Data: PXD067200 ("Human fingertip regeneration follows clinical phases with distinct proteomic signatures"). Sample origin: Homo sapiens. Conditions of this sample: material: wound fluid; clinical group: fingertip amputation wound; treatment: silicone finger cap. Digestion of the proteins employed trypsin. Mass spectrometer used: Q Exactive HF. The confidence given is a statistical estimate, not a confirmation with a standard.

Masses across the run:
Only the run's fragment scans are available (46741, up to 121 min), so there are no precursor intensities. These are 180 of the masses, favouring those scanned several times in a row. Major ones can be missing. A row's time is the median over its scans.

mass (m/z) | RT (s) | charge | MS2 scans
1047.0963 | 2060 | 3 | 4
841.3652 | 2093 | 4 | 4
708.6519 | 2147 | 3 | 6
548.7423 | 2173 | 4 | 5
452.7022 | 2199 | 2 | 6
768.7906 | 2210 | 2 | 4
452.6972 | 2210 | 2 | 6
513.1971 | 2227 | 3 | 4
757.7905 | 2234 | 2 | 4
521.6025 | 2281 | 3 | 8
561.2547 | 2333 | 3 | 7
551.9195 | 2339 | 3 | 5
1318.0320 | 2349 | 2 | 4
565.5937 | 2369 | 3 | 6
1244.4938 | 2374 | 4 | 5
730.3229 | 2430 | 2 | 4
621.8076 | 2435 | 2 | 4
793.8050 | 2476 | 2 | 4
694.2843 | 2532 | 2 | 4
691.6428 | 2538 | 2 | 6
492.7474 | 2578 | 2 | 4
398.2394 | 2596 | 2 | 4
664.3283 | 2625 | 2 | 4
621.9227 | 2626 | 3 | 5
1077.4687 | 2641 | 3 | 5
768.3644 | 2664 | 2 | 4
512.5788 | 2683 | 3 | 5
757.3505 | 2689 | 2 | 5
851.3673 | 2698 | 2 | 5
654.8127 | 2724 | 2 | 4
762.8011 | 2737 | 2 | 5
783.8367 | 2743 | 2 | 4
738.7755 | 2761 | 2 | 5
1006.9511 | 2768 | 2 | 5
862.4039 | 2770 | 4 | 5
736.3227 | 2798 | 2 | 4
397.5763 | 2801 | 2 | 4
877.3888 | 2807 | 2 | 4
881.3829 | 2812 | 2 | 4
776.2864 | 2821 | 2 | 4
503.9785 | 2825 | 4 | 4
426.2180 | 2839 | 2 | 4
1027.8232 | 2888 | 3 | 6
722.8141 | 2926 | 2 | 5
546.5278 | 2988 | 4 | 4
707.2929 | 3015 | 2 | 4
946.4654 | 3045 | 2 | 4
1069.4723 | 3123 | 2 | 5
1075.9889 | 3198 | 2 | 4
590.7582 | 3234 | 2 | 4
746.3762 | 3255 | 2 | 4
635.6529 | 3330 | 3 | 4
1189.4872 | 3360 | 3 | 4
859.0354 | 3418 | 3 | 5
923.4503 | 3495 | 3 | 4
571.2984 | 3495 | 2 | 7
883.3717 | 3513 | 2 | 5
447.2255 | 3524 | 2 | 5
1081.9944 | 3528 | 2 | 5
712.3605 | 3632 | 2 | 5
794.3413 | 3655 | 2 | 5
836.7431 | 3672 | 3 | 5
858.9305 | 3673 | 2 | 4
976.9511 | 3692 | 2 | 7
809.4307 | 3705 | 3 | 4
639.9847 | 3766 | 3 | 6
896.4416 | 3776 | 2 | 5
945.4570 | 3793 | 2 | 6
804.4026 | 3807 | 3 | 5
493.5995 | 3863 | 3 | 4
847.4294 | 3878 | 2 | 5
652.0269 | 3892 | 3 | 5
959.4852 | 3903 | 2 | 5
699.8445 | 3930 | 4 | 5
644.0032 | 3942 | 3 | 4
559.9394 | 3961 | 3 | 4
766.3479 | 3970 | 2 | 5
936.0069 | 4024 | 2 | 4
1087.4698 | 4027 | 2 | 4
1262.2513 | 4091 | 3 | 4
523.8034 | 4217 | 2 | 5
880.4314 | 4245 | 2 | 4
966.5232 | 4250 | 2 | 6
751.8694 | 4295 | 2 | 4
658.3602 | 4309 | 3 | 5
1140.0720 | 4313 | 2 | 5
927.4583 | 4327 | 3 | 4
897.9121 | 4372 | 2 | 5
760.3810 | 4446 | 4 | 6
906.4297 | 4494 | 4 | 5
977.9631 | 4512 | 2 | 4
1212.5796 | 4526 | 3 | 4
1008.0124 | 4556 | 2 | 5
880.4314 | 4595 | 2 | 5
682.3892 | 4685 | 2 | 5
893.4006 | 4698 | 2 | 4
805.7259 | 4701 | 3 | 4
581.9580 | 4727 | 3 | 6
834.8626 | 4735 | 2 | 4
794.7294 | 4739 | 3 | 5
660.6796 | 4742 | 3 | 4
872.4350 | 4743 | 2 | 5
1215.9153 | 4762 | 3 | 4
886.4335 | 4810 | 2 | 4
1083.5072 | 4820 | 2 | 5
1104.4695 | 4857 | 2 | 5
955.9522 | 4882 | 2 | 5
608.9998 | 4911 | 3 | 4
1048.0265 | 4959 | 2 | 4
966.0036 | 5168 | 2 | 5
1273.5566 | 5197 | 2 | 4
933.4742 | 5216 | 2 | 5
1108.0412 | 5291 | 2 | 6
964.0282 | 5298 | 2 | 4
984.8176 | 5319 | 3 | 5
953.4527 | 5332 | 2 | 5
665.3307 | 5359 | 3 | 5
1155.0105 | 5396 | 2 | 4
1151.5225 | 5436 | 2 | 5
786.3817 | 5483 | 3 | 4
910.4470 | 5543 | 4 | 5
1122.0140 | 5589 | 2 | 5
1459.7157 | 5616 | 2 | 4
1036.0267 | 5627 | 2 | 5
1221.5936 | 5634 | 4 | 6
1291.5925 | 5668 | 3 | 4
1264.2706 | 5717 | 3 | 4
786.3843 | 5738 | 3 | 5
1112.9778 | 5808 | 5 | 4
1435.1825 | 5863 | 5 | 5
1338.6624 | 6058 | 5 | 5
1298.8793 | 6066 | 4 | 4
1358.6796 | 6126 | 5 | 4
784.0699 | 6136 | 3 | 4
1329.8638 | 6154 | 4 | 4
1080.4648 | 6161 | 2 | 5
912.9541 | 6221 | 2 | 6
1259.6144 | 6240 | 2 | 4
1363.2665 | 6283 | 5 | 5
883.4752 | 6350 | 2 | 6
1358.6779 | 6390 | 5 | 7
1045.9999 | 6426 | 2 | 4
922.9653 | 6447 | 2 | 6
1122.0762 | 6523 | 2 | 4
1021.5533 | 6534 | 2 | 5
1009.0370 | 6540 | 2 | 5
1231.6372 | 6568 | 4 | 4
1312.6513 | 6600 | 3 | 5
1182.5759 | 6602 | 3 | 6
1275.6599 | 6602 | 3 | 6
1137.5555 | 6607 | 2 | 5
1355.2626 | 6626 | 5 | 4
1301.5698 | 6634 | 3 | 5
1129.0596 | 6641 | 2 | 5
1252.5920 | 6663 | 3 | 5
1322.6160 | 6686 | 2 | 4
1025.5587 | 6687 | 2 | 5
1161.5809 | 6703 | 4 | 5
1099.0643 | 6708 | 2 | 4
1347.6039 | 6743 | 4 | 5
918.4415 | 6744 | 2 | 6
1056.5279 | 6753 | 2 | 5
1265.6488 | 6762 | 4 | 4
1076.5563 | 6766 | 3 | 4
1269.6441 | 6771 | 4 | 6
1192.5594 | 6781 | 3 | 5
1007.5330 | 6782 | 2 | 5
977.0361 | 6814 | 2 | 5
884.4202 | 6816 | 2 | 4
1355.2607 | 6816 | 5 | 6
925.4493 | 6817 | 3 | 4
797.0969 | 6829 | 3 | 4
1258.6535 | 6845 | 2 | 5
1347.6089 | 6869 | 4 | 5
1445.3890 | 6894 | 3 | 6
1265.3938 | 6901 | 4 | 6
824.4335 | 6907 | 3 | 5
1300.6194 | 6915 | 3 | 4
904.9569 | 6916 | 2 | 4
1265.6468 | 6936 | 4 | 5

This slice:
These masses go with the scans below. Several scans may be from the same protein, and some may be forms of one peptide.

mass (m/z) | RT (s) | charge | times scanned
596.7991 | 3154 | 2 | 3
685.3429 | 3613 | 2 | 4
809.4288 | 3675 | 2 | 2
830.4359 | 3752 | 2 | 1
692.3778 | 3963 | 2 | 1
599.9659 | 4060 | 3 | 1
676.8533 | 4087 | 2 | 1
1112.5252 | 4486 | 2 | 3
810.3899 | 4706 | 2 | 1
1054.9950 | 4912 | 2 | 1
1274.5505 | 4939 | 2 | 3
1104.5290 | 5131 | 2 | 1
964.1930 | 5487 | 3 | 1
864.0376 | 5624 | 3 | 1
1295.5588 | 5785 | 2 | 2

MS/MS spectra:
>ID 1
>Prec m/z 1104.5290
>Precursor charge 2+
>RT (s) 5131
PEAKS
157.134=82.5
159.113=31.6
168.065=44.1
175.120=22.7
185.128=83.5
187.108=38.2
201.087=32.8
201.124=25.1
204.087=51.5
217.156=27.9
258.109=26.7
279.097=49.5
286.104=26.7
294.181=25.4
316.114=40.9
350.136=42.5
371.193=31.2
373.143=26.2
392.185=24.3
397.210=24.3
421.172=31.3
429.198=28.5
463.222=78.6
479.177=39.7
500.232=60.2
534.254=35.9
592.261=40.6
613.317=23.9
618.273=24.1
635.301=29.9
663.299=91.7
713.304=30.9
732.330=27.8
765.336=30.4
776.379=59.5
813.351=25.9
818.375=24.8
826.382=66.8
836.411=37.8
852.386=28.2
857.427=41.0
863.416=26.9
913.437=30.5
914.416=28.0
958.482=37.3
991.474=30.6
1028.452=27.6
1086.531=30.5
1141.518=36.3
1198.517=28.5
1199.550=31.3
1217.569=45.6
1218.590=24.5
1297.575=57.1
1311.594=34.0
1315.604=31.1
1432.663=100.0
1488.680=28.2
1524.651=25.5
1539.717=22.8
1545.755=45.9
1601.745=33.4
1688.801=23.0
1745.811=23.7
Potential peptides:
- ALYDAELSQMQTHISDTSVV (confidence 99%)
Matched peaks: 217.156 (y2 +VV); 857.427 (y8); 958.482 (y9 +T); 1086.531 (y10 +Q); 1217.569 (y11 +M); 1432.663 (y13 +SQ); 1545.755 (y14 +L); 1745.811 (y16 +AE); 185.128 (b2 +AL); 463.222 (b4 +YD); 534.254 (b5 +A); 663.299 (b6 +E); 776.379 (b7 +L); 863.416 (b8 +S); 991.474 (b9 +Q); 1488.680 (b13); 1601.745 (b14 +I); 1688.801 (b15 +S); 1199.550 (y11-H2O); 157.134 (a2); 635.301 (a6); 316.114 (int(DAE)); 350.136 (int(YDA)); 429.198 (int(DAEL)); 479.177 (int(YDAE))

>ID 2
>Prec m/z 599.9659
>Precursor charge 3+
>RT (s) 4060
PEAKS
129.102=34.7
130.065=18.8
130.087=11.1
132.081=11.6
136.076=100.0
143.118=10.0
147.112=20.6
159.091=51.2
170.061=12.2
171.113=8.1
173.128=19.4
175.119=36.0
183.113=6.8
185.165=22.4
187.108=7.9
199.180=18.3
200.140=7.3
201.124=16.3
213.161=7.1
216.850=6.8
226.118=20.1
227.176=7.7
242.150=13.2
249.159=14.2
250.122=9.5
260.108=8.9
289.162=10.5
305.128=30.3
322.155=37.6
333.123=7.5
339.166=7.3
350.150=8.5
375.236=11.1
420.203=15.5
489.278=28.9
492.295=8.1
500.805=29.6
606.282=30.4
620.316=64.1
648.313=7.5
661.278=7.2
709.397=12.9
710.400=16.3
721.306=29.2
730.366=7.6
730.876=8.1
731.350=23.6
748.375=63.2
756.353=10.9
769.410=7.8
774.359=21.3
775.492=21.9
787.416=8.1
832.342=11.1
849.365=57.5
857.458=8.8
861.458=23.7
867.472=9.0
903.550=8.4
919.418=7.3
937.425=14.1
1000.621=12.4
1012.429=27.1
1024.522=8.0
Potential peptides:
- DN[Deamidated]SKNTLYLQMNSLR (confidence 65%)
- DNSKN[Deamidated]TLYLQMNSLR (confidence 30%)
Localization is not certain.
Matched peaks (first sequence): 175.119 (y1 +R); 375.236 (y3 +SL); 489.278 (y4 +N); 620.316 (y5 +M); 748.375 (y6 +Q); 861.458 (y7 +L); 1024.522 (y8 +Y); 661.278 (b6); 774.359 (b7 +L); 937.425 (b8 +Y); 730.366 (y6-H2O); 731.350 (y6-NH3); 756.353 (b7-H2O); 919.418 (b8-H2O); 333.123 (int(MNS)); 136.076 (imm(Y))

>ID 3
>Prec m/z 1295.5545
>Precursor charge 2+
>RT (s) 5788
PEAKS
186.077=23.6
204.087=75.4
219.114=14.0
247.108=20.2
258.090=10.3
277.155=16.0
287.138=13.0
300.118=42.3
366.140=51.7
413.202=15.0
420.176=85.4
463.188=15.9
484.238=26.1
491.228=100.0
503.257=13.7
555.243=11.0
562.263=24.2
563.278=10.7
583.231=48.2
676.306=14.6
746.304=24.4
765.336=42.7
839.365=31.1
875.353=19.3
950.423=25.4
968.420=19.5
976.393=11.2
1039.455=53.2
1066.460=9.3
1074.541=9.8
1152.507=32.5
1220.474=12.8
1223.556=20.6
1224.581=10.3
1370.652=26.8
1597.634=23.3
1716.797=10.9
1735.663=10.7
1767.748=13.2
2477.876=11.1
Potential peptides:
- [Acetyl]-VYDYYETDEFAIAEYNAPC[Carbamidomethyl]SK (confidence 90%)
Matched peaks: 491.228 (y4); 562.263 (y5 +A); 676.306 (y6 +N); 839.365 (y7 +Y); 968.420 (y8 +E); 1039.455 (y9 +A); 1223.556 (y11 +AI); 1370.652 (y12 +F); 420.176 (b3 +[Acetyl]-VYD); 583.231 (b4 +Y); 746.304 (b5 +Y); 875.353 (b6 +E); 976.393 (b7 +T); 1220.474 (b9 +DE); 287.138 (b2-H2O); 277.155 (a2); 555.243 (a4); 219.114 (int(FA)); 258.090 (int(PC[Carbamidomethyl]))

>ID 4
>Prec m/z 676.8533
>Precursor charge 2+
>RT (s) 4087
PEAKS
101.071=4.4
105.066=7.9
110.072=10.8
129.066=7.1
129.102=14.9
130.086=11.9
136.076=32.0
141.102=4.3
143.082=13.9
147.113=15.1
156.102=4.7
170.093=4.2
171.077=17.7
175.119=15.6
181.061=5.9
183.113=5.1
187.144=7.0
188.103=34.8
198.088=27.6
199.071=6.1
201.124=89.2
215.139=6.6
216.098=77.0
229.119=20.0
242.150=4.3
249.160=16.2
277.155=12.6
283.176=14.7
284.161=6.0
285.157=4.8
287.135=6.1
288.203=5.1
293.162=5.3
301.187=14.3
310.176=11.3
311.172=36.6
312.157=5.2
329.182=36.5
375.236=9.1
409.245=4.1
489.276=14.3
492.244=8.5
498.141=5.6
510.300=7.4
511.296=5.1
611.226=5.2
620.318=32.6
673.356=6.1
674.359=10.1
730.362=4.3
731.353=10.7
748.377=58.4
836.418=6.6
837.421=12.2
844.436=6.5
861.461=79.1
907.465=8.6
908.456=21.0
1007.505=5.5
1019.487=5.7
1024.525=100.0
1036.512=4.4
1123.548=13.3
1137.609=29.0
Potential peptides:
- NTLYLQMNSLR (confidence 99%)
Matched peaks: 175.119 (y1 +R); 288.203 (y2 +L); 375.236 (y3 +S); 489.276 (y4 +N); 620.318 (y5 +M); 748.377 (y6 +Q); 861.461 (y7 +L); 1024.525 (y8 +Y); 1137.609 (y9 +L); 216.098 (b2 +NT); 329.182 (b3 +L); 492.244 (b4 +Y); 730.362 (y6-H2O); 731.353 (y6-NH3); 844.436 (y7-NH3); 1007.505 (y8-NH3); 198.088 (b2-H2O); 199.071 (b2-NH3); 311.172 (b3-H2O); 312.157 (b3-NH3); 188.103 (a2); 301.187 (a3); 183.113 (int(SL-H2O)); 187.144 (int(TL-CO)); 201.124 (int(SL)); 215.139 (int(TL)); 242.150 (int(LQ)); 249.160 (int(LY-CO)); 277.155 (int(LY)); 101.071 (imm(Q)); 136.076 (imm(Y))

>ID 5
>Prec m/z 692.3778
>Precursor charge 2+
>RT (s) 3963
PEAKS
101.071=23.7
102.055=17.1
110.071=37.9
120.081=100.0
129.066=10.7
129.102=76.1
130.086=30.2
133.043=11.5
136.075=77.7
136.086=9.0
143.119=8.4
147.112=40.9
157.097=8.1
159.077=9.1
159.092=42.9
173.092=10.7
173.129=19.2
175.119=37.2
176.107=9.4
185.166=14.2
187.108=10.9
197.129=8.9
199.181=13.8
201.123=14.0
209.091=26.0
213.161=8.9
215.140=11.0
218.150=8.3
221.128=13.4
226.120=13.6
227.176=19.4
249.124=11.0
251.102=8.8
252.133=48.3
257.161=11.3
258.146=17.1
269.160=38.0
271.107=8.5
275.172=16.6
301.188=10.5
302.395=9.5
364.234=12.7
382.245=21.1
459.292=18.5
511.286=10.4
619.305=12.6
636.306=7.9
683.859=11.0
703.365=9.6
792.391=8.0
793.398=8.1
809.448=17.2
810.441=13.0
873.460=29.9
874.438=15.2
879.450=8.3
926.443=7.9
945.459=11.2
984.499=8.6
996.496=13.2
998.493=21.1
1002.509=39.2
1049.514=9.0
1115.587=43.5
Potential peptides:
- [Delta:H(2)C(2)]-NKLEGLEDALQK (confidence 85%)
Matched peaks: 147.112 (y1 +K); 275.172 (y2 +Q); 459.292 (y4 +AL); 703.365 (y6 +ED); 873.460 (y8 +GL); 1002.509 (y9 +E); 1115.587 (y10 +L); 269.160 (b2 +[Delta:H(2)C(2)]-NK); 382.245 (b3 +L); 511.286 (b4 +E); 810.441 (b7 +GLE); 996.496 (b9 +DA); 129.102 (y1-H2O); 130.086 (y1-NH3); 257.161 (y2-H2O); 258.146 (y2-NH3); 984.499 (y9-H2O); 252.133 (b2-NH3); 364.234 (b3-H2O); 793.398 (b7-NH3); 683.859 (p-NH3^2); 101.071 (imm(Q)); 102.055 (imm(E))

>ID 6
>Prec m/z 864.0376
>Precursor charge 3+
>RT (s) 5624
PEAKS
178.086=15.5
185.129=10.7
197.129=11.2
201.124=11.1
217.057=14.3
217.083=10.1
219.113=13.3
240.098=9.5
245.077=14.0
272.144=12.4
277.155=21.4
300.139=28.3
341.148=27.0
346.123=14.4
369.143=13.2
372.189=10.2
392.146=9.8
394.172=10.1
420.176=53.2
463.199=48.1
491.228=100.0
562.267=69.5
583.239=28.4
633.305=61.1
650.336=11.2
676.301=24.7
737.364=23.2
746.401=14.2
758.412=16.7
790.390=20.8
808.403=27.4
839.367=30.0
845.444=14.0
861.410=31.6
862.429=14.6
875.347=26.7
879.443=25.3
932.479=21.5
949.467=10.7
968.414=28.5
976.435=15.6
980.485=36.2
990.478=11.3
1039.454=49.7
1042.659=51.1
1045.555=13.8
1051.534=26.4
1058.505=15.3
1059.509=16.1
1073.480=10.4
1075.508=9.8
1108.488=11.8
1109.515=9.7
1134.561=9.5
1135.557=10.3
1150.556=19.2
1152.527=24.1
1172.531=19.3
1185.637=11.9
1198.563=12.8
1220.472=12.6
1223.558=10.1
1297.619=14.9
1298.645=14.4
Same neutral mass as scan 3, at another charge, but 3 min earlier. Recurring here: that scan's b9, y4, y5, y6, y7, y8, y9 and y11.
Potential peptides:
- [Acetyl]-VYDYYETDEFAIAEYNAPC[Carbamidomethyl]SK (confidence 85%)
Matched peaks: 394.172 (y3 +C[Carbamidomethyl]SK); 491.228 (y4 +P); 562.267 (y5 +A); 676.301 (y6 +N); 839.367 (y7 +Y); 968.414 (y8 +E); 1039.454 (y9 +A); 1152.527 (y10 +I); 1223.558 (y11 +A); 420.176 (b3 +[Acetyl]-VYD); 583.239 (b4 +Y); 875.347 (b6 +YE); 1220.472 (b9 +TDE); 277.155 (a2); 346.123 (int(ETD)); 392.146 (int(DEF))

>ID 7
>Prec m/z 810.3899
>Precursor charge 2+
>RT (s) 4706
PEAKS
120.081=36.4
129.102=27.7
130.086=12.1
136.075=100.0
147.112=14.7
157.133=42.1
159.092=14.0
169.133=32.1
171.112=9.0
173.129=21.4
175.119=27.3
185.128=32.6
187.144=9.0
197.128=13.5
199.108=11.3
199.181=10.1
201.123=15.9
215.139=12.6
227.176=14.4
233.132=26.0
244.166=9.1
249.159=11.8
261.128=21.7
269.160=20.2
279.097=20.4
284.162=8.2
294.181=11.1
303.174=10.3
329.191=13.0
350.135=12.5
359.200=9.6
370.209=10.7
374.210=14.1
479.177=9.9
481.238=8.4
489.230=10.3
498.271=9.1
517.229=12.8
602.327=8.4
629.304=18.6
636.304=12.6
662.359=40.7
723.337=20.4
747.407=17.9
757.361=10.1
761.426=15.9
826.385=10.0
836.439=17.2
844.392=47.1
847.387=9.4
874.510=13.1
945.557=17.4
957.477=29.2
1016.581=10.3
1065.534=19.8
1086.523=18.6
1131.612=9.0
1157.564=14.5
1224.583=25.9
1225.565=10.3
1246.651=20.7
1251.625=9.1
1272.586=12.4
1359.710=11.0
Compared with scan 1, this peptide measures about 588.28 Da lighter. Recurring here: that scan's b2. Shifted by that mass: that scan's y9 to 370.209 (y3 here), y11 to 629.304 (y5 here), y13 to 844.392 (y7 here), y14 to 957.477 (y8 here).
Potential peptides:
- ALYDAELSQMQTHI (confidence 99%)
Matched peaks: 269.160 (y2 +HI); 370.209 (y3 +T); 498.271 (y4 +Q); 629.304 (y5 +M); 757.361 (y6 +Q); 844.392 (y7 +S); 957.477 (y8 +L); 1086.523 (y9 +E); 1157.564 (y10 +A); 1272.586 (y11 +D); 185.128 (b2 +AL); 481.238 (y4-NH3); 826.385 (y7-H2O); 157.133 (a2); 350.135 (int(YDA)); 479.177 (int(YDAE)); 136.075 (imm(Y))

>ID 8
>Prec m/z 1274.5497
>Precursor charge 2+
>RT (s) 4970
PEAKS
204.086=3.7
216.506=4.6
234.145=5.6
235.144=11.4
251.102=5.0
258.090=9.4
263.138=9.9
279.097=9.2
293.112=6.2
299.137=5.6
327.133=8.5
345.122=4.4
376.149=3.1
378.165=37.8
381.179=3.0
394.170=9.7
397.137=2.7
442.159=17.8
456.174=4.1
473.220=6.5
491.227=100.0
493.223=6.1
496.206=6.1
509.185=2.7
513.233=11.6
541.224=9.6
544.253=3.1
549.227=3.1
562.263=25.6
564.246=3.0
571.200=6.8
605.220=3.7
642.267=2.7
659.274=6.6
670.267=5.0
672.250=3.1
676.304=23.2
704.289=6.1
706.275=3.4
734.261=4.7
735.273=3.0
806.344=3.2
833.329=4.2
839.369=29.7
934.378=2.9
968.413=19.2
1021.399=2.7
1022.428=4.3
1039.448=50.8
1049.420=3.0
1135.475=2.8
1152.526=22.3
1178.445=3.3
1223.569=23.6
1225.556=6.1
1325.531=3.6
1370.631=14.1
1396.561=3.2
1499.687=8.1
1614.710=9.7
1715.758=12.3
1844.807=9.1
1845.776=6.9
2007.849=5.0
Relative to scan 6, the neutral mass is about 42.01 Da lighter. Recurring here: scan 6's y4, y5, y6, y7, y8, y9, y10 and y11. Shifted by that mass: scan 6's b3 to 378.165, b4 to 541.224, b6 to 833.329, b9 to 1178.445.
Potential peptides:
- VYDYYETDEFAIAEYNAPC[Carbamidomethyl]SK (confidence 99%)
Matched peaks: 234.145 (y2 +SK); 394.170 (y3 +C[Carbamidomethyl]); 491.227 (y4 +P); 562.263 (y5 +A); 676.304 (y6 +N); 839.369 (y7 +Y); 968.413 (y8 +E); 1039.448 (y9 +A); 1152.526 (y10 +I); 1223.569 (y11 +A); 1370.631 (y12 +F); 1499.687 (y13 +E); 1614.710 (y14 +D); 1715.758 (y15 +T); 1844.807 (y16 +E); 2007.849 (y17 +Y); 263.138 (b2 +VY); 378.165 (b3 +D); 541.224 (b4 +Y); 704.289 (b5 +Y); 833.329 (b6 +E); 934.378 (b7 +T); 1049.420 (b8 +D); 1178.445 (b9 +E); 1325.531 (b10 +F); 1396.561 (b11 +A); 473.220 (y4-H2O); 544.253 (y5-H2O); 659.274 (y6-NH3); 1022.428 (y9-NH3); 235.144 (a2); 513.233 (a4); 251.102 (int(YD-CO)); 258.090 (int(PC[Carbamidomethyl])); 279.097 (int(YD)); 293.112 (int(YE)); 299.137 (int(YY-CO)); 327.133 (int(YY)); 345.122 (int(PC[Carbamidomethyl]S)); 442.159 (int(YDY)); 456.174 (int(YYE)); 509.185 (int(YETD)); 571.200 (int(DYYE)); 605.220 (int(YDYY))

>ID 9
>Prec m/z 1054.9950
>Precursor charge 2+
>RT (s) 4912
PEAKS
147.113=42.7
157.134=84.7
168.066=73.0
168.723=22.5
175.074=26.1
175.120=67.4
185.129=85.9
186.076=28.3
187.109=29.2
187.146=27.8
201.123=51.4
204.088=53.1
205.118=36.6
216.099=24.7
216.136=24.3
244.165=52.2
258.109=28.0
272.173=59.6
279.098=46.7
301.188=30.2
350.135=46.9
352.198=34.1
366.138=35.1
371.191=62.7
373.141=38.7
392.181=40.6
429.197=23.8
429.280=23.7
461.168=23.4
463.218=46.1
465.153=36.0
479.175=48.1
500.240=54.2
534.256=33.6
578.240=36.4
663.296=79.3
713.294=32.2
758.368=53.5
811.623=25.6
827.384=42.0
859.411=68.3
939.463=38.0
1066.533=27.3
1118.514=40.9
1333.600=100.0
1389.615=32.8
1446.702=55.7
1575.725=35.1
Compared with scan 1, the neutral mass is about 99.07 Da lighter. The peaks in common include that scan's b2, b4, b5 and b6. Shifted by that mass: that scan's y8 to 758.368 (y7 here), y9 to 859.411 (y8 here), y11 to 1118.514 (y10 here), y13 to 1333.600 (y12 here), y14 to 1446.702 (y13 here).
Potential peptides:
- ALYDAELSQMQTHISDTSV (confidence 99%)
Matched peaks: 205.118 (y2 +SV); 758.368 (y7); 859.411 (y8 +T); 1118.514 (y10 +MQ); 1333.600 (y12 +SQ); 1446.702 (y13 +L); 1575.725 (y14 +E); 185.129 (b2 +AL); 463.218 (b4 +YD); 534.256 (b5 +A); 663.296 (b6 +E); 187.109 (y2-H2O); 157.134 (a2); 350.135 (int(YDA)); 352.198 (int(THI)); 392.181 (int(LYD)); 429.197 (int(DAEL)); 479.175 (int(YDAE))

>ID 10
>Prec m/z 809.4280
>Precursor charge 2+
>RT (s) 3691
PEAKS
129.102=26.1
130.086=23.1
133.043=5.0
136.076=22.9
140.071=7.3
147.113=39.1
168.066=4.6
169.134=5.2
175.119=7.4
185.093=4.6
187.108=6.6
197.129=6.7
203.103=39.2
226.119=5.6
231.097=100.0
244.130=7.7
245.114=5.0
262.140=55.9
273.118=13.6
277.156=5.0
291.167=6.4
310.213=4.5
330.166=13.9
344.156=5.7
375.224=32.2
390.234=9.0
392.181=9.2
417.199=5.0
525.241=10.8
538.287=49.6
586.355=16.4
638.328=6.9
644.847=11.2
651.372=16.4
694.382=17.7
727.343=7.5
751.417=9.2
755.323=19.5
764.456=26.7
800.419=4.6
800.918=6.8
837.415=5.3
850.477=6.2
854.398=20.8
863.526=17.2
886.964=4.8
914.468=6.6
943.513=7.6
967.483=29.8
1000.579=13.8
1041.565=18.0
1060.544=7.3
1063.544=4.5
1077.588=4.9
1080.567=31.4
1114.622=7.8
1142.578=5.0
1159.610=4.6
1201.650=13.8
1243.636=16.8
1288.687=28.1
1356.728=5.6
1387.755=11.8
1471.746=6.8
Potential peptides:
- TEVSSNHVLIYLDK (confidence 99%)
Matched peaks: 147.113 (y1 +K); 262.140 (y2 +D); 375.224 (y3 +L); 538.287 (y4 +Y); 651.372 (y5 +I); 764.456 (y6 +L); 863.526 (y7 +V); 1000.579 (y8 +H); 1114.622 (y9 +N); 1201.650 (y10 +S); 1288.687 (y11 +S); 644.847 (y11^2); 1387.755 (y12 +V); 694.382 (y12^2); 231.097 (b2 +TE); 330.166 (b3 +V); 417.199 (b4 +S); 755.323 (b7 +SNH); 854.398 (b8 +V); 967.483 (b9 +L); 1080.567 (b10 +I); 1243.636 (b11 +Y); 1356.728 (b12 +L); 1471.746 (b13 +D); 129.102 (y1-H2O); 130.086 (y1-NH3); 244.130 (y2-H2O); 245.114 (y2-NH3); 1063.544 (b10-NH3); 203.103 (a2); 800.419 (p-H2O^2); 800.918 (p-NH3^2); 187.108 (int(VS)); 277.156 (int(IY)); 392.181 (int(YLD)); 136.076 (imm(Y))

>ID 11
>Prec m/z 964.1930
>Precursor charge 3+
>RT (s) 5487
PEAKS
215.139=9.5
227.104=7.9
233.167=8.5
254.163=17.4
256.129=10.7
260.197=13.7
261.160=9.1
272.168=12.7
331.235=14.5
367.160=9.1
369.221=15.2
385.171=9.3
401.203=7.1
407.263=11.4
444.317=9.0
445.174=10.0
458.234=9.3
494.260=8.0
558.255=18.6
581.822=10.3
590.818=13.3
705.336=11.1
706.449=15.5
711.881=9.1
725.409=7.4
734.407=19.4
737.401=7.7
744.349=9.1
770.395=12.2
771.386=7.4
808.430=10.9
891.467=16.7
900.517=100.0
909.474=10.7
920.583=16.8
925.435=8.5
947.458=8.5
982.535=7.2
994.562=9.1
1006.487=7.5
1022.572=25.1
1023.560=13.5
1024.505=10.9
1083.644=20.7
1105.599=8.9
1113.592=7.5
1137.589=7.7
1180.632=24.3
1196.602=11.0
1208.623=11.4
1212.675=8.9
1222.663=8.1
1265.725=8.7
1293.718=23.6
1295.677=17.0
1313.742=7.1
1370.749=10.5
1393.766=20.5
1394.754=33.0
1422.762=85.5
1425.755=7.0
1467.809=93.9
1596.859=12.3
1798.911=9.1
Potential peptides:
- PRPGVTEATITGLEPGTEYTIYVIALK via the M+1 peak (confidence 90%)
Matched peaks: 260.197 (y2 +LK); 331.235 (y3 +A); 444.317 (y4 +I); 706.449 (y6 +YV); 920.583 (y8 +TI); 1083.644 (y9 +Y); 1212.675 (y10 +E); 1313.742 (y11 +T); 1370.749 (y12 +G); 1467.809 (y13 +P); 734.407 (y13^2); 1596.859 (y14 +E); 254.163 (b2 +PR); 737.401 (b7); 808.430 (b8 +A); 909.474 (b9 +T); 1022.572 (b10 +I); 1180.632 (b12 +TG); 590.818 (b12^2); 1293.718 (b13 +L); 1422.762 (b14 +E); 711.881 (b14^2); 725.409 (y13-H2O^2); 982.535 (y18-NH3^2); 891.467 (b9-H2O); 1105.599 (b11-H2O); 581.822 (b12-H2O^2); 994.562 (a10); 1265.725 (a13); 215.139 (int(TI)); 227.104 (int(EP)); 256.129 (int(PGT)); 385.171 (int(EPGT)); 401.203 (int(VTEA))

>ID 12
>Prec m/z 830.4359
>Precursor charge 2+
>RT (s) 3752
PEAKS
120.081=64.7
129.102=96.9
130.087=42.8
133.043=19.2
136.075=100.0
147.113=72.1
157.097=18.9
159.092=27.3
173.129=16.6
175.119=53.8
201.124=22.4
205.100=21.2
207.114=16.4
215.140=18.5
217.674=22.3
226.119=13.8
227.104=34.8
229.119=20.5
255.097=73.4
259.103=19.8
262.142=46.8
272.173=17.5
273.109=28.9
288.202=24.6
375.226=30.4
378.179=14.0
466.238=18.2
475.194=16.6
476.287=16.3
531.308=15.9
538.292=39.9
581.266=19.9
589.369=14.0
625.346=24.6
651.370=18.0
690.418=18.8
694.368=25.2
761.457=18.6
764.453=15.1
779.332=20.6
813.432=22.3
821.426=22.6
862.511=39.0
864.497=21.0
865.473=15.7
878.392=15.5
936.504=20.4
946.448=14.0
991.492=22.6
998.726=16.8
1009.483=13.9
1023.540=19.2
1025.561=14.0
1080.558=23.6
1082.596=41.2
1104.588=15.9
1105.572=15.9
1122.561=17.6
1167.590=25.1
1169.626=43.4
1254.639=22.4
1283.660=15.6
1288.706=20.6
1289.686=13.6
Compared with scan 10, this peptide measures about 42.02 Da heavier. Shared peaks include scan 10's y1, y2, y3, y4, y5, y6 and y11. Moved by the same mass: scan 10's b2 to 273.109, b9 to 1009.483, b10 to 1122.561.
Potential peptides:
- [Acetyl]-TEVSSNHVLIYLDK (confidence 90%)
Matched peaks: 147.113 (y1 +K); 262.142 (y2 +D); 375.226 (y3 +L); 538.292 (y4 +Y); 651.370 (y5 +I); 764.453 (y6 +L); 1288.706 (y11); 273.109 (b2 +[Acetyl]-TE); 1009.483 (b9); 1122.561 (b10 +I); 129.102 (y1-H2O); 130.087 (y1-NH3); 255.097 (b2-H2O); 779.332 (b7-H2O); 878.392 (b8-H2O); 991.492 (b9-H2O); 1104.588 (b10-H2O); 1105.572 (b10-NH3); 821.426 (p-H2O^2); 136.075 (imm(Y))

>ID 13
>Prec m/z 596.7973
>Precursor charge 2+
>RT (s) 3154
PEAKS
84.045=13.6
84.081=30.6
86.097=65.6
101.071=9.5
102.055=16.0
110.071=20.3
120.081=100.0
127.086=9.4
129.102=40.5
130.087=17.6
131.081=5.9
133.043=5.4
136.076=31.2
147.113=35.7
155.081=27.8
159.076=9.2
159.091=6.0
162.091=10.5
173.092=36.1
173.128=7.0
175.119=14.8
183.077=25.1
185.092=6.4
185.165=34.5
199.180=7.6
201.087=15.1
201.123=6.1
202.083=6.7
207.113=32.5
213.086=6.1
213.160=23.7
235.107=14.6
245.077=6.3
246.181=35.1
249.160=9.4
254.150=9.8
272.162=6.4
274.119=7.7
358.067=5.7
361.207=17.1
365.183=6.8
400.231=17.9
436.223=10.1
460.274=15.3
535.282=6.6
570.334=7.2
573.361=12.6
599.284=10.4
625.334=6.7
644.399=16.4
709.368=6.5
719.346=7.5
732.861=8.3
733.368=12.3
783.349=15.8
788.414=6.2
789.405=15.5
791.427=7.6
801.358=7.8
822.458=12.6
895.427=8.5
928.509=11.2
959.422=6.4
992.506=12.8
Potential peptides:
- [Acetyl]-SASNM[Oxidation]AIVDVK (confidence 85%)
Matched peaks: 147.113 (y1 +K); 246.181 (y2 +V); 361.207 (y3 +D); 460.274 (y4 +V); 573.361 (y5 +I); 644.399 (y6 +A); 791.427 (y7 +M[Oxidation]); 992.506 (y9 +SN); 201.087 (b2 +[Acetyl]-SA); 129.102 (y1-H2O); 130.087 (y1-NH3); 928.509 (y9-CH4SO); 183.077 (b2-H2O); 102.055 (a1); 173.092 (a2); 84.081 (imm(K-NH3)); 86.097 (imm(L/I))

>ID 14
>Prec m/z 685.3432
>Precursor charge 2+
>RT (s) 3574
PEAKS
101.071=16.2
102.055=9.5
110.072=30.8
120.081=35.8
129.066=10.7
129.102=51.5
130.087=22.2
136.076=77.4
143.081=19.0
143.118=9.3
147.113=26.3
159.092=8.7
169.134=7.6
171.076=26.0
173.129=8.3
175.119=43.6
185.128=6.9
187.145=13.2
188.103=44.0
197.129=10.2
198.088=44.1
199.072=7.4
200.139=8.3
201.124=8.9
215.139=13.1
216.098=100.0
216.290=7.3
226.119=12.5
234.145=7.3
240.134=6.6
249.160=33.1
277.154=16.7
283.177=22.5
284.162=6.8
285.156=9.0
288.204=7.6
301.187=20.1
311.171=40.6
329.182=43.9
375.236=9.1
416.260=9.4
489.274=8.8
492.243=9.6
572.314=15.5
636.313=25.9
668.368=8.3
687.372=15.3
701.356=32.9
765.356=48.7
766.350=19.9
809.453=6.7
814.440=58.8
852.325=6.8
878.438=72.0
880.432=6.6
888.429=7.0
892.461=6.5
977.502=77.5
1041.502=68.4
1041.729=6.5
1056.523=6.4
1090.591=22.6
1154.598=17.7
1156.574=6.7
Compared with scan 4, the neutral mass is about 16.98 Da heavier. The peaks in common include scan 4's b2, b3, b4, y1, y2, y3 and y4. Moved by the same mass: that scan's y6 to 765.356, y7 to 878.438, y8 to 1041.502, y9 to 1154.598.
Potential peptides:
- NTLYLQ[Deamidated]M[Oxidation]NSLR (confidence 98%)
Matched peaks: 175.119 (y1 +R); 288.204 (y2 +L); 375.236 (y3 +S); 489.274 (y4 +N); 636.313 (y5 +M[Oxidation]); 765.356 (y6 +Q[Deamidated]); 878.438 (y7 +L); 1041.502 (y8 +Y); 1154.598 (y9 +L); 216.098 (b2 +NT); 329.182 (b3 +L); 492.243 (b4 +Y); 572.314 (y5-CH4SO); 701.356 (y6-CH4SO); 814.440 (y7-CH4SO); 977.502 (y8-CH4SO); 1090.591 (y9-CH4SO); 198.088 (b2-H2O); 199.072 (b2-NH3); 311.171 (b3-H2O); 188.103 (a2); 301.187 (a3); 173.129 (int(SL-CO)); 187.145 (int(TL-CO)); 197.129 (int(TL-H2O)); 201.124 (int(SL)); 215.139 (int(TL)); 249.160 (int(LY-CO)); 277.154 (int(LY)); 136.076 (imm(Y))

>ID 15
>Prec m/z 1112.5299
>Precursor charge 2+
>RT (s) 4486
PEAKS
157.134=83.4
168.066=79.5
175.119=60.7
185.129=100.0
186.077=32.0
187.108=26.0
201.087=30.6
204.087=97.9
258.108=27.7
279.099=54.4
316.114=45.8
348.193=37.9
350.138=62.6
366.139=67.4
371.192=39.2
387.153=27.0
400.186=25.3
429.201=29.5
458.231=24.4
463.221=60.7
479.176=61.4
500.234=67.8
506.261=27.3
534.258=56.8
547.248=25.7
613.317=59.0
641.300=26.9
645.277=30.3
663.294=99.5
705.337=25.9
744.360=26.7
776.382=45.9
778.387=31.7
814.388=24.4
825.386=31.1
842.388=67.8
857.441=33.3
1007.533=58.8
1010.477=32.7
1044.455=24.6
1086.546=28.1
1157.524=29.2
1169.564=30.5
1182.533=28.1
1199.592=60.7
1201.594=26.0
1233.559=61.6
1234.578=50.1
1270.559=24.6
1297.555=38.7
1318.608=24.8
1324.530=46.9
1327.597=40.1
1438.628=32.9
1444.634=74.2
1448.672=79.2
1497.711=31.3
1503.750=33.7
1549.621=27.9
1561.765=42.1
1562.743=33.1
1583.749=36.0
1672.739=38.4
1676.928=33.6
Relative to scan 1, the neutral mass is about 16.00 Da heavier. The peaks in common include scan 1's b2, b4, b5, b6, b7, y8 and y10. Moved by the same mass: that scan's y13 to 1448.672, y14 to 1561.765.
Potential peptides:
- ALYDAELSQM[Oxidation]QTHISDTSVV (confidence 90%)
Matched peaks: 857.441 (y8); 1086.546 (y10 +QT); 1448.672 (y13 +SQM[Oxidation]); 1561.765 (y14 +L); 185.129 (b2 +AL); 348.193 (b3 +Y); 463.221 (b4 +D); 534.258 (b5 +A); 663.294 (b6 +E); 776.382 (b7 +L); 157.134 (a2); 506.261 (a5); 316.114 (int(DAE)); 350.138 (int(YDA)); 429.201 (int(DAEL)); 479.176 (int(YDAE))

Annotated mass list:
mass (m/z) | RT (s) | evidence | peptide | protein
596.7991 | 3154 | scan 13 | [Acetyl]-SASNM[Oxidation]AIVDVK | A2M
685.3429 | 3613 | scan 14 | NTLYLQ[Deamidated]M[Oxidation]NSLR | IGHV3-30-3 (or a close relative)
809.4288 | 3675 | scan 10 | TEVSSNHVLIYLDK | A2M
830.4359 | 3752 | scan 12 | [Acetyl]-TEVSSNHVLIYLDK | A2M
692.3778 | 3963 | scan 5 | [Delta:H(2)C(2)]-NKLEGLEDALQK | KRT6A (or a close relative)
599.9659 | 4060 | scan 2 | DN[Deamidated]SKNTLYLQMNSLR (site uncertain) | IGHV3-30-3 (or a close relative)
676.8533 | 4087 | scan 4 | NTLYLQMNSLR | IGHV3-30-3 (or a close relative)
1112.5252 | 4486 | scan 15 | ALYDAELSQM[Oxidation]QTHISDTSVV | KRT6A (or a close relative)
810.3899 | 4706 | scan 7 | ALYDAELSQMQTHI | KRT6A (or a close relative)
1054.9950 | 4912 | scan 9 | ALYDAELSQMQTHISDTSV | KRT6A (or a close relative)
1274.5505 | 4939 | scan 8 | VYDYYETDEFAIAEYNAPC[Carbamidomethyl]SK | A2M
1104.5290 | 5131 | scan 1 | ALYDAELSQMQTHISDTSVV | KRT6A (or a close relative)
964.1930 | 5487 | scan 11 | PRPGVTEATITGLEPGTEYTIYVIALK via the M+1 peak | FN1
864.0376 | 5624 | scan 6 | [Acetyl]-VYDYYETDEFAIAEYNAPC[Carbamidomethyl]SK | A2M
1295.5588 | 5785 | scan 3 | [Acetyl]-VYDYYETDEFAIAEYNAPC[Carbamidomethyl]SK | A2M

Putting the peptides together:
- Scans 1, 5, 7, 9 and 15: 4 peptides of Keratin, type II cytoskeletal 6A (KRT6A, P02538). These scans cover residues 300-319 and 425-436 of its 564 residues. Each could also come from a close relative.
- Scans 2, 4 and 14: 2 peptides of Immunoglobulin heavy variable 3-30-3 (IGHV3-30-3, P0DP02). These scans cover residues 92-106 of its 117 residues. Each could also come from a close relative.
- Scans 3, 6, 8, 10, 12 and 13: 3 peptides of Alpha-2-macroglobulin (A2M, P01023). These scans cover residues 1374-1384, 1408-1421 and 1449-1469 of its 1474 residues.